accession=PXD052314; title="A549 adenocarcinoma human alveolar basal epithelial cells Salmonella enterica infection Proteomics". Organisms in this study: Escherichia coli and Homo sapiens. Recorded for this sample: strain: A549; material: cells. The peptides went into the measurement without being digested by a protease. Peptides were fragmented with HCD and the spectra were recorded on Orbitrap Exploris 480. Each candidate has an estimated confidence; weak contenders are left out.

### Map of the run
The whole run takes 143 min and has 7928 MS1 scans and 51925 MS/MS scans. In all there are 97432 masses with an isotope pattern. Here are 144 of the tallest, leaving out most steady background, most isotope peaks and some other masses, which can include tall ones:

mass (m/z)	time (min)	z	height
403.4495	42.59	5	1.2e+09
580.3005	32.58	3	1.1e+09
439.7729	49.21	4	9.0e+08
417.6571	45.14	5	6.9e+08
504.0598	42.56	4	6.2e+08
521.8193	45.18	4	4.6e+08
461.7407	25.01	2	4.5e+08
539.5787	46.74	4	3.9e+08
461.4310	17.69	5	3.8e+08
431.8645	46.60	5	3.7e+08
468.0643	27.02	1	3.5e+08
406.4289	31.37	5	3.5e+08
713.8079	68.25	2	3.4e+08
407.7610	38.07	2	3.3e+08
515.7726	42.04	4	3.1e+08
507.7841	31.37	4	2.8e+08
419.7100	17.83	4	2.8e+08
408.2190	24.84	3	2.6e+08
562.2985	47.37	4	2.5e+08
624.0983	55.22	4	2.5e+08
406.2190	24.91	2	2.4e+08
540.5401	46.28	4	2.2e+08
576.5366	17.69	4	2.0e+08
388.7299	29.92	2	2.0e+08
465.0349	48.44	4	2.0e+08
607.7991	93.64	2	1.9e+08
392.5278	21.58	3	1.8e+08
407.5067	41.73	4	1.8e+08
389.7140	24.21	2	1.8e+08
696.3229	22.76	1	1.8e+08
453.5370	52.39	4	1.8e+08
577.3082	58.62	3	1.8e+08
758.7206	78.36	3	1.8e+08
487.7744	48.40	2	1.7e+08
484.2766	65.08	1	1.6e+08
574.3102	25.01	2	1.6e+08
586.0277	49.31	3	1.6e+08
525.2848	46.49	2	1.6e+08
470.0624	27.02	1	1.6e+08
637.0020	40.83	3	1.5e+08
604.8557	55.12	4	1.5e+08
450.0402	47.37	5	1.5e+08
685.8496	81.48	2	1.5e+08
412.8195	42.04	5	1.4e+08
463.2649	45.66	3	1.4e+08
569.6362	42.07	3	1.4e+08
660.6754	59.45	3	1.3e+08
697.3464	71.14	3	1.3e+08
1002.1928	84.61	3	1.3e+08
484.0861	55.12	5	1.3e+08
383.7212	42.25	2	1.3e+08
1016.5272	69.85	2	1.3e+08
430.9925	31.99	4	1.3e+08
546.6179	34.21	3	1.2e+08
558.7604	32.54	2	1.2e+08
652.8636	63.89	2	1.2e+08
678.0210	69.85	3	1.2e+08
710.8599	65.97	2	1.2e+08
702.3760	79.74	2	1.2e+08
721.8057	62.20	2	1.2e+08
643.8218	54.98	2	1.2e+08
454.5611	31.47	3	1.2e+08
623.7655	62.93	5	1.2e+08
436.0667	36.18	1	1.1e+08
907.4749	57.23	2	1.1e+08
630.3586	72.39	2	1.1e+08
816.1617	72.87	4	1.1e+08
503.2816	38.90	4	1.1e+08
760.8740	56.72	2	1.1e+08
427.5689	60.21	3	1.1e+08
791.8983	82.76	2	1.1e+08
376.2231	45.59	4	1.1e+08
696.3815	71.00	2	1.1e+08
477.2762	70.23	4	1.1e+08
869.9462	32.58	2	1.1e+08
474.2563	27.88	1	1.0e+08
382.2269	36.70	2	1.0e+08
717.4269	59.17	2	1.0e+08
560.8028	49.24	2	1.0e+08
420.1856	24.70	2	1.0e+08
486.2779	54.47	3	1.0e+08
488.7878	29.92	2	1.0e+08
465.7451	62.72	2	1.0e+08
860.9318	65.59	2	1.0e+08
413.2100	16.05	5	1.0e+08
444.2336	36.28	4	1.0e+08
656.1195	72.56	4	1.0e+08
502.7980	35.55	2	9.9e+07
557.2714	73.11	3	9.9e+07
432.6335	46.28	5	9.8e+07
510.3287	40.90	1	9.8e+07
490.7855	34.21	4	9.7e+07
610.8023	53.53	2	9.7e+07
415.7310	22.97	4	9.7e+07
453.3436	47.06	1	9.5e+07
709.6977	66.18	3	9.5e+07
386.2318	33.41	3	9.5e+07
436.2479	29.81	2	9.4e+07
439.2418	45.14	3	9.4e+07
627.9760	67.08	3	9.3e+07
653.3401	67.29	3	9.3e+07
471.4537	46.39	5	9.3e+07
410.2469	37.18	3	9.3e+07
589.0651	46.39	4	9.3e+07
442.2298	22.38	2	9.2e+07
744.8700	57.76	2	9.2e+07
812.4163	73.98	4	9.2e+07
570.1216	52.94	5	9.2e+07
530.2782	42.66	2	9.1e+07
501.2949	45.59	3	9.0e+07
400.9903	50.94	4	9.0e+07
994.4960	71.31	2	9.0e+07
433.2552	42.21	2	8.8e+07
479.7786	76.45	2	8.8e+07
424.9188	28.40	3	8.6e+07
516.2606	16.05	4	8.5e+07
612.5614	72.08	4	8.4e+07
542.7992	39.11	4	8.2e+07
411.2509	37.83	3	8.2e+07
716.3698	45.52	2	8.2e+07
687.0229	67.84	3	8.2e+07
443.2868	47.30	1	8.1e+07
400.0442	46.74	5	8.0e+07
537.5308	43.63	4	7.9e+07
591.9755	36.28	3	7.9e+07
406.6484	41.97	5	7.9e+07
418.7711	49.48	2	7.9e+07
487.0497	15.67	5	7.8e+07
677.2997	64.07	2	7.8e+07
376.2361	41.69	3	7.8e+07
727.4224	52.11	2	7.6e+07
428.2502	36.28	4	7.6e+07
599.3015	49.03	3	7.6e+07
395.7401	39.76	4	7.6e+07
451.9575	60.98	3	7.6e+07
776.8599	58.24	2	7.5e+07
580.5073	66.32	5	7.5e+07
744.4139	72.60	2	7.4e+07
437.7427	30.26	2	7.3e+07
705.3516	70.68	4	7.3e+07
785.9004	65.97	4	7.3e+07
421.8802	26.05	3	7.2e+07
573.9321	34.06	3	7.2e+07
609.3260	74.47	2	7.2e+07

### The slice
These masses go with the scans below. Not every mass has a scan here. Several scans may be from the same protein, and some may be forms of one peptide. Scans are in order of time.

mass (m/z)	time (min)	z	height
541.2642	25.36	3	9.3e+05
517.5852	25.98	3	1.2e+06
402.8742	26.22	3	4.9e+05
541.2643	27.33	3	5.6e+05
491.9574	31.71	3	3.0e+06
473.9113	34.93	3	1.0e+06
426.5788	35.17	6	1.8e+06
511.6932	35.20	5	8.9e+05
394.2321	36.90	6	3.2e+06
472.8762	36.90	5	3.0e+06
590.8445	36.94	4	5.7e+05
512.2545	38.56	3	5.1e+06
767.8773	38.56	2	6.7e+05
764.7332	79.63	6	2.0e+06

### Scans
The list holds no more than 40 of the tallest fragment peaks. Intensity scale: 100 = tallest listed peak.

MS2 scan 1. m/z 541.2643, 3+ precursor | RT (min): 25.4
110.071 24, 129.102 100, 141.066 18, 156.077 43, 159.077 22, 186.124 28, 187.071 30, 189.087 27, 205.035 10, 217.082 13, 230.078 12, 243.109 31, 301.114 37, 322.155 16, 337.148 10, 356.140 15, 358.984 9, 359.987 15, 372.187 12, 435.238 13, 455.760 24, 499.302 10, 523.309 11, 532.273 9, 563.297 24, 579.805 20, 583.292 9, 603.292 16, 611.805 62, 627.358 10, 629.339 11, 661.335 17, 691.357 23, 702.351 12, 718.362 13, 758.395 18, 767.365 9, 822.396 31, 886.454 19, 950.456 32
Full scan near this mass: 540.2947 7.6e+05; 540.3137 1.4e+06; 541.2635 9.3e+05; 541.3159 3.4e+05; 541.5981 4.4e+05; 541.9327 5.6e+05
Labelled peaks:
m/z 159.077: a2
m/z 187.071: b2
m/z 230.078: int. DN
m/z 301.114: b3
m/z 322.155: y2
m/z 435.238: y3
m/z 499.302: y4-CH4SO
m/z 563.297: y4
m/z 579.805: y10-CH4SO++
m/z 583.292: y9++
m/z 603.292: y10-NH3++
m/z 611.805: y10++
m/z 627.358: y5-CH4SO
m/z 629.339: y11-CH4SO++
m/z 661.335: y11++
m/z 691.357: y5
m/z 718.362: y12++
m/z 758.395: y6-CH4SO
m/z 767.365: y13-NH3++
m/z 822.396: y6
m/z 886.454: y7-CH4SO
m/z 950.456: y7
Shortlist: {"ADNVGSKQMQQIRM(ox)": "secure"}
Source protein: Large ribosomal subunit protein uL10 (RPLP0, P05388) (or a close relative)

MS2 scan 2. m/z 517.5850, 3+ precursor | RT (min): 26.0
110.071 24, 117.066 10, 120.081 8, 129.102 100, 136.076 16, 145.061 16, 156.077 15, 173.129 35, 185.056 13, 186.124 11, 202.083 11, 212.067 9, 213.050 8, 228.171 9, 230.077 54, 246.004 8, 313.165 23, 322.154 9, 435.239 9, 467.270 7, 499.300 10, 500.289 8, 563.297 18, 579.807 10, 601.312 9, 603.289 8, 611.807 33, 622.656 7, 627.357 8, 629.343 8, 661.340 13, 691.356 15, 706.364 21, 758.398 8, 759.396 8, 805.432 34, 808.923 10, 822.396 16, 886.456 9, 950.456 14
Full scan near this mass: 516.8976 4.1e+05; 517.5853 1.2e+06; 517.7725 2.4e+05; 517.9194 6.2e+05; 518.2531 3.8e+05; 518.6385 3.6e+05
Compared with scan 1, the neutral mass is about 71.04 Da lighter. The peaks in common include scan 1's y2, y3, y4, y5, y6, y7, y10++ and y11++. Moved by the same mass: that scan's b3 to 230.077 (b2 here).
Labelled peaks:
m/z 202.083: a2
m/z 212.067: b2-H2O
m/z 213.050: b2-NH3
m/z 230.077: b2
m/z 322.154: y2
m/z 435.239: y3
m/z 499.300: y4-CH4SO
m/z 563.297: y4
m/z 579.807: y10-CH4SO++
m/z 603.289: y10-NH3++
m/z 611.807: y10++
m/z 627.357: y5-CH4SO
m/z 629.343: y11-CH4SO++
m/z 661.340: y11++
m/z 691.356: y5
m/z 758.398: y6-CH4SO
m/z 822.396: y6
m/z 886.456: y7-CH4SO
m/z 950.456: y7
Shortlist: {"DNVGSKQMQQIRM(ox)": "secure"}
Source protein: Large ribosomal subunit protein uL10 (RPLP0, P05388) (or a close relative)

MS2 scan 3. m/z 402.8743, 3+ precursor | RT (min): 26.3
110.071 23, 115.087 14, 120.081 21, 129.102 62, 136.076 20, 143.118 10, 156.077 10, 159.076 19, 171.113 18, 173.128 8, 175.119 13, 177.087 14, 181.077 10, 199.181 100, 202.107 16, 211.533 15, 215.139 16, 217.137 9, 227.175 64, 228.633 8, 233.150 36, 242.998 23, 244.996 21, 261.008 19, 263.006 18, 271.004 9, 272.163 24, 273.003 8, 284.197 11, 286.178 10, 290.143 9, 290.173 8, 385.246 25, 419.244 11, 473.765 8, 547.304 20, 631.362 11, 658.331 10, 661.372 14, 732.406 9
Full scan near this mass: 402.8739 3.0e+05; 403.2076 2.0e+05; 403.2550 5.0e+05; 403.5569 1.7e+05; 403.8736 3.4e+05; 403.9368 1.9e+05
Labelled peaks:
m/z 419.244: y3
m/z 547.304: y4
m/z 658.331: y5-NH3
Shortlist: {"GSKQMQQIRM": "uncertain"}
Source protein: Large ribosomal subunit protein uL10 (RPLP0, P05388) (or a close relative), if the peptide is right

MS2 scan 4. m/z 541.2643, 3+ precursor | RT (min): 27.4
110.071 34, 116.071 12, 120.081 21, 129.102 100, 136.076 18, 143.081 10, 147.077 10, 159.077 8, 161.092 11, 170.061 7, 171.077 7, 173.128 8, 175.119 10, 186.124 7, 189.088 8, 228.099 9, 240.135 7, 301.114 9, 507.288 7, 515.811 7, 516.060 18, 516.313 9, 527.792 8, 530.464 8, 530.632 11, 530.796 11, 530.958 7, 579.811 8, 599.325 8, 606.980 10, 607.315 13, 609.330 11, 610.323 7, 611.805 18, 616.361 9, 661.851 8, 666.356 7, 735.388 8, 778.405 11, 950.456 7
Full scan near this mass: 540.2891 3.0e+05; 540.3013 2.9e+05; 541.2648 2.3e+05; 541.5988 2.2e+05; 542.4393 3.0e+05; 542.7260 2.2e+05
Same precursor as scan 1, but 2 min later. A modification may sit on another residue here, which would move the fragments between the two sites. Recurring here: that scan's b3, y7 and y10++.
Labelled peaks:
m/z 159.077: a2
m/z 301.114: b3
m/z 611.805: y10++
m/z 950.456: y7
Shortlist: {"ADNVGSKQM(ox)QQIRM": "uncertain"}
Source protein: Large ribosomal subunit protein uL10 (RPLP0, P05388) (or a close relative), if the peptide is right

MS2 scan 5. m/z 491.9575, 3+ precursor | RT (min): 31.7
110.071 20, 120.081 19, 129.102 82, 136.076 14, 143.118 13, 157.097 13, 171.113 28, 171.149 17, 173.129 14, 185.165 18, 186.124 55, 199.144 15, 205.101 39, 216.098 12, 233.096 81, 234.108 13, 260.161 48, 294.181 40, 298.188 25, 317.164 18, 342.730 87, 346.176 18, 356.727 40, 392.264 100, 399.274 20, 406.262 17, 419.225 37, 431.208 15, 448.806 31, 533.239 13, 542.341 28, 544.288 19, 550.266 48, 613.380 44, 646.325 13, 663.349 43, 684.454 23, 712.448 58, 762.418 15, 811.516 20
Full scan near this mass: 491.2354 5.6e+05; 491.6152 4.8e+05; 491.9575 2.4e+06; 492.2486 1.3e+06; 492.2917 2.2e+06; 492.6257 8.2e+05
Labelled peaks:
m/z 173.129: a2
m/z 216.098: y2-H2O
m/z 234.108: y2
m/z 298.188: b6-H2O++
m/z 317.164: int. MGK
m/z 356.727: b7++
m/z 406.262: b8++
m/z 419.225: y4
m/z 431.208: int. MGKN
m/z 533.239: y5-NH3
m/z 542.341: b5
m/z 550.266: y5
m/z 613.380: b6
m/z 646.325: y6-NH3
m/z 663.349: y6
m/z 684.454: a7
m/z 712.448: b7
m/z 762.418: y7
m/z 811.516: b8
Shortlist: {"SLRGKAVVLMGKNT": "secure"}
Source protein: Large ribosomal subunit protein uL10 (RPLP0, P05388)

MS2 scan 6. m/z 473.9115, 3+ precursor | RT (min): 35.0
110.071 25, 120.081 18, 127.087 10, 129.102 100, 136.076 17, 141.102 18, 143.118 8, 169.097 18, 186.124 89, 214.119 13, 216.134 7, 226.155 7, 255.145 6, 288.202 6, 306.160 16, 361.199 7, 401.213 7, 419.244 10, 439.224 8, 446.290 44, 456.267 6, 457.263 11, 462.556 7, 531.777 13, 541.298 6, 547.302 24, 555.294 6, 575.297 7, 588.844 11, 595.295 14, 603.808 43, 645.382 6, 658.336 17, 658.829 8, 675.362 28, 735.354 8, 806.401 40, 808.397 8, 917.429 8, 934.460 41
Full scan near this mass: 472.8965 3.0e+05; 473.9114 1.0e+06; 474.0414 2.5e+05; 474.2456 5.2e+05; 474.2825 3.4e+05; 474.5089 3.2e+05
Labelled peaks:
m/z 186.124: a2
m/z 214.119: b2
m/z 216.134: int. SK
m/z 306.160: y2
m/z 401.213: int. GSKQ
m/z 419.244: y3
m/z 531.777: y8++
m/z 547.302: y4
m/z 575.297: y9++
m/z 595.295: y10-NH3++
m/z 603.808: y10++
m/z 658.336: y5-NH3
m/z 675.362: y5
m/z 806.401: y6
m/z 917.429: y7-NH3
m/z 934.460: y7
Shortlist: {"NVGSKQMQQIRM": "secure"}
Source protein: Large ribosomal subunit protein uL10 (RPLP0, P05388) (or a close relative)

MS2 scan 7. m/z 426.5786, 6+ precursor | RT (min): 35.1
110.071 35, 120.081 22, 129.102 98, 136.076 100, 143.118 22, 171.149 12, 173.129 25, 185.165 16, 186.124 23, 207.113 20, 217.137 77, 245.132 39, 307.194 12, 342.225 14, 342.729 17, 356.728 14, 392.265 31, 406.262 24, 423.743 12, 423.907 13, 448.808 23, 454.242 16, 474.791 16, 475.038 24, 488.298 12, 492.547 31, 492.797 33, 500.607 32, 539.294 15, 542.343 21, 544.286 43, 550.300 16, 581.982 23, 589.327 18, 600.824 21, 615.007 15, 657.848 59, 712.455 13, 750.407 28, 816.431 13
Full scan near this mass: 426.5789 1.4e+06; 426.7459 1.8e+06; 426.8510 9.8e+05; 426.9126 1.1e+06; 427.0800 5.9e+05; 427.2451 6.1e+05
Relative to scan 5, this peptide measures about 1080.58 Da heavier. The peaks in common include scan 5's b5, b7, b7++ and b8++.
Labelled peaks:
m/z 110.071: imm. H
m/z 173.129: a2
m/z 307.194: b6++
m/z 342.225: int. RGK
m/z 356.728: b7++
m/z 406.262: b8++
m/z 423.743: p-NH3^6
m/z 423.907: p-NH3^6 iso1
m/z 500.607: y13+++
m/z 542.343: b5
m/z 544.286: y14+++
m/z 550.300: y9++
m/z 581.982: y15+++
m/z 600.824: y10++
m/z 615.007: y16+++
m/z 657.848: y11++
m/z 712.455: b7
m/z 750.407: y13++
Shortlist: {"SLRGKAVVLMGKNTMMRKAIRGH": "probable"}
Source protein: Large ribosomal subunit protein uL10 (RPLP0, P05388)

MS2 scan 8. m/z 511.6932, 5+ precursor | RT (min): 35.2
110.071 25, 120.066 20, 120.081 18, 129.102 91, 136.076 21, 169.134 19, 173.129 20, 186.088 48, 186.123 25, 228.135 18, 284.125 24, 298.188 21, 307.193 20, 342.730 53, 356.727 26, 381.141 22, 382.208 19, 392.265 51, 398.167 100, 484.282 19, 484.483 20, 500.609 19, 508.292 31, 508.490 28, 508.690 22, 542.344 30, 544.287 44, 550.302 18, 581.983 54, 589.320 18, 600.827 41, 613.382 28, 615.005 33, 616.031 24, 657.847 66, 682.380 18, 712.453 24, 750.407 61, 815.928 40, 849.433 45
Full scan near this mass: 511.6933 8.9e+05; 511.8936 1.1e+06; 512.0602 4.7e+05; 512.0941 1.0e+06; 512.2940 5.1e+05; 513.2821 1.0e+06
The same neutral mass as scan 7, at another charge and at about the same time. Shared peaks include that scan's y9++, y10++, y11++, y13++, y13+++, y14+++, y15+++ and y16+++.
Labelled peaks:
m/z 110.071: imm. H
m/z 173.129: a2
m/z 186.123: int. GK
m/z 298.188: b6-H2O++
m/z 307.193: b6++
m/z 356.727: b7++
m/z 500.609: y13+++
m/z 508.292: p-NH3^5
m/z 508.490: p-NH3^5 iso1
m/z 508.690: p-NH3^5 iso2
m/z 542.344: b5
m/z 544.287: y14+++
m/z 550.302: y9++
m/z 581.983: y15+++
m/z 600.827: y10++
m/z 613.382: b6
m/z 615.005: y16+++
m/z 657.847: y11++
m/z 712.453: b7
m/z 750.407: y13++
m/z 815.928: y14++
Shortlist: {"SLRGKAVVLMGKNTMMRKAIRGH": "probable"}
Source protein: Large ribosomal subunit protein uL10 (RPLP0, P05388)

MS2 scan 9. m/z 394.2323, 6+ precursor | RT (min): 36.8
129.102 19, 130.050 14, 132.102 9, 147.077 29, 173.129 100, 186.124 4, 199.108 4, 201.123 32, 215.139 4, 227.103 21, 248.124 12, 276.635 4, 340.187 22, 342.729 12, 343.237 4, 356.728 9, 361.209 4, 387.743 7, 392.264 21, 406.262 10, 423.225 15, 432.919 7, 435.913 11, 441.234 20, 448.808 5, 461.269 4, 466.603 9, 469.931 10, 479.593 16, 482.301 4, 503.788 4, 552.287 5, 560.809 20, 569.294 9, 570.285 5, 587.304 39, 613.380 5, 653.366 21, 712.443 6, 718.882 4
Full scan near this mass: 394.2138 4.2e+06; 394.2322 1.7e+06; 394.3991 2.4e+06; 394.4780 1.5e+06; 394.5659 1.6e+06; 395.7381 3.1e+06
Against scan 7, this peptide measures about 194.08 Da lighter. Shared peaks include scan 7's b7, b7++ and b8++. Shifted by that mass, divided by the ion's charge: that scan's y10++ to 503.788 (y8++ here), y11++ to 560.809 (y9++ here), y13++ to 653.366 (y11++ here), y13+++ to 435.913 (y11+++ here), y14+++ to 479.593 (y12+++ here).
Labelled peaks:
m/z 173.129: a2
m/z 186.124: int. GK
m/z 201.123: b2
m/z 356.728: b7++
m/z 387.743: y6++
m/z 406.262: b8++
m/z 435.913: y11+++
m/z 479.593: y12+++
m/z 503.788: y8++
m/z 560.809: y9++
m/z 613.380: b6
m/z 653.366: y11++
m/z 712.443: b7
m/z 718.882: y12++
Shortlist: {"SLRGKAVVLMGKNTMMRKAIR": "probable"}
Source protein: Large ribosomal subunit protein uL10 (RPLP0, P05388)

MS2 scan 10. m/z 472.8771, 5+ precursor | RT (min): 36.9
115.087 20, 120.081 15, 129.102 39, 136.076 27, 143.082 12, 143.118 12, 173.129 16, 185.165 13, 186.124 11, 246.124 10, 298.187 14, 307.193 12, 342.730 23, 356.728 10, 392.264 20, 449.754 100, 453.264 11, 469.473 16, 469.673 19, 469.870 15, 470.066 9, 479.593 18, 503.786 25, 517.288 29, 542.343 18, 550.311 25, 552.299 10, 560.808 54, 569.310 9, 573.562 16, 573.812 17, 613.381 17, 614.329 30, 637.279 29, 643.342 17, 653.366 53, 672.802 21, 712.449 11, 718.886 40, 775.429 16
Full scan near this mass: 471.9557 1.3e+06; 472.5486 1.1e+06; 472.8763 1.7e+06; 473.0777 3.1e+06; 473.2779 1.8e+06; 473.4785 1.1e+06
Same neutral mass as scan 9, in a different charge state and at about the same time. Recurring here: that scan's b6, b7, b7++, y8++, y9++, y11++, y12++ and y12+++.
Labelled peaks:
m/z 173.129: a2
m/z 186.124: int. GK
m/z 298.187: b6-H2O++
m/z 307.193: b6++
m/z 356.728: b7++
m/z 453.264: y7++
m/z 469.473: p-NH3^5
m/z 469.673: p-NH3^5 iso1
m/z 469.870: p-NH3^5 iso2
m/z 470.066: p-NH3^5 iso3
m/z 479.593: y12+++
m/z 503.786: y8++
m/z 517.288: y13+++
m/z 542.343: b5
m/z 550.311: y14+++
m/z 552.299: y9-NH3++
m/z 560.808: y9++
m/z 613.381: b6
m/z 653.366: y11++
m/z 712.449: b7
m/z 718.886: y12++
m/z 775.429: y13++
Shortlist: {"SLRGKAVVLMGKNTMMRKAIR": "probable"}
Source protein: Large ribosomal subunit protein uL10 (RPLP0, P05388)

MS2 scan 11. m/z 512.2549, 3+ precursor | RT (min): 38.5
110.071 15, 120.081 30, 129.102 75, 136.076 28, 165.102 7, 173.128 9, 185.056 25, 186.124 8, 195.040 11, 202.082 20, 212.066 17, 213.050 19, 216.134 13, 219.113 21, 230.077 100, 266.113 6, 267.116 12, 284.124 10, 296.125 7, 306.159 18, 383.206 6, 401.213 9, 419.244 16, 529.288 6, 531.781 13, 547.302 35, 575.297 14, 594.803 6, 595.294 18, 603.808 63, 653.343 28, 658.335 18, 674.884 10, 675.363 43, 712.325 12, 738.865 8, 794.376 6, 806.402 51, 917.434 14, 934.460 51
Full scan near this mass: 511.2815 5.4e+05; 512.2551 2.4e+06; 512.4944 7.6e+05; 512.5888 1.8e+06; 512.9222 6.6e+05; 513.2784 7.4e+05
Compared with scan 2, the neutral mass is about 15.99 Da lighter. Shared peaks include that scan's b2. Shifted by that mass: that scan's y2 to 306.159, y3 to 419.244, y4 to 547.302, y5 to 675.363, y6 to 806.402.
Labelled peaks:
m/z 202.082: a2
m/z 212.066: b2-H2O
m/z 213.050: b2-NH3
m/z 216.134: int. SK
m/z 230.077: b2
m/z 306.159: y2
m/z 401.213: int. GSKQ
m/z 419.244: y3
m/z 529.288: y4-H2O
m/z 531.781: y8++
m/z 547.302: y4
m/z 575.297: y9++
m/z 594.803: y10-H2O++
m/z 595.294: y10-NH3++
m/z 603.808: y10++
m/z 653.343: y11++
m/z 658.335: y5-NH3
m/z 675.363: y5
m/z 712.325: b7-NH3
m/z 806.402: y6
m/z 917.434: y7-NH3
m/z 934.460: y7
Shortlist: {"DNVGSKQMQQIRM": "secure"}
Source protein: Large ribosomal subunit protein uL10 (RPLP0, P05388) (or a close relative)

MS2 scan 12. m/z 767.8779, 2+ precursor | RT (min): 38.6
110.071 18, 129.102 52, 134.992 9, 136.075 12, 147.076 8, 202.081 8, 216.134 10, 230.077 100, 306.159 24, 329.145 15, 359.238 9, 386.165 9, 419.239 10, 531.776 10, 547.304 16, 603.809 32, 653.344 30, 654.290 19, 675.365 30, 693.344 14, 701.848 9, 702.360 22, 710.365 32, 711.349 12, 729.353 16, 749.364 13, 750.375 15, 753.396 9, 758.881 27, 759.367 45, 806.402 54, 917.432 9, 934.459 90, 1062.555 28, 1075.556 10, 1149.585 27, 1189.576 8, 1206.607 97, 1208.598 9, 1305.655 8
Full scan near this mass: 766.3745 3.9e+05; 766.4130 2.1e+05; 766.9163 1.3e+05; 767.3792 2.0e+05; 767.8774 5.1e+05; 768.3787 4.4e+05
The same neutral mass as scan 11, at another charge and at about the same time. Recurring here: that scan's y3, y4, y5, y6, y7, y8++, y10++ and y11++.
Labelled peaks:
m/z 202.081: a2
m/z 216.134: int. SK
m/z 230.077: b2
m/z 306.159: y2
m/z 329.145: b3
m/z 386.165: b4
m/z 419.239: y3
m/z 531.776: y8++
m/z 547.304: y4
m/z 603.809: y10++
m/z 653.344: y11++
m/z 675.365: y5
m/z 693.344: b12++
m/z 701.848: y12-NH3++
m/z 710.365: y12++
m/z 711.349: b7-H2O
m/z 729.353: b7
m/z 758.881: p-H2O++
m/z 759.367: p-NH3++
m/z 806.402: y6
m/z 917.432: y7-NH3
m/z 934.459: y7
m/z 1062.555: y8
m/z 1149.585: y9
m/z 1189.576: y10-NH3
m/z 1206.607: y10
Shortlist: {"DNVGSKQMQQIRM": "secure"}
Source protein: Large ribosomal subunit protein uL10 (RPLP0, P05388) (or a close relative)

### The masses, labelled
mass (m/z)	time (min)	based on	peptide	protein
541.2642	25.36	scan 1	ADNVGSKQMQQIRM(ox)	RPLP0 (or a close relative)
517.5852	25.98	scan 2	DNVGSKQMQQIRM(ox)	RPLP0 (or a close relative)
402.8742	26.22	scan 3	GSKQMQQIRM (uncertain)	RPLP0 (or a close relative), if the peptide is right
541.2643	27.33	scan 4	ADNVGSKQM(ox)QQIRM (uncertain)	RPLP0 (or a close relative), if the peptide is right
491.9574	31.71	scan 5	SLRGKAVVLMGKNT	RPLP0
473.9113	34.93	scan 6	NVGSKQMQQIRM	RPLP0 (or a close relative)
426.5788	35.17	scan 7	SLRGKAVVLMGKNTMMRKAIRGH	RPLP0
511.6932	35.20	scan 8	SLRGKAVVLMGKNTMMRKAIRGH	RPLP0
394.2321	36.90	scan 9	SLRGKAVVLMGKNTMMRKAIR	RPLP0
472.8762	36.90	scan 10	SLRGKAVVLMGKNTMMRKAIR	RPLP0
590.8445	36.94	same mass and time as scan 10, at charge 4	SLRGKAVVLMGKNTMMRKAIR	RPLP0
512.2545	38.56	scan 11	DNVGSKQMQQIRM	RPLP0 (or a close relative)
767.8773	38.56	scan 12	DNVGSKQMQQIRM	RPLP0 (or a close relative)
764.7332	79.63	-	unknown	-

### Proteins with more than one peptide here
- Scans 1, 2, 5, 6, 7, 8, 9, 10, 11 and 12: 6 peptides of Large ribosomal subunit protein uL10 (RPLP0, P05388). These scans cover residues 32-68 of its 317 residues. 3 of the peptides could also come from a close relative. Scans 3 and 4 may belong here too.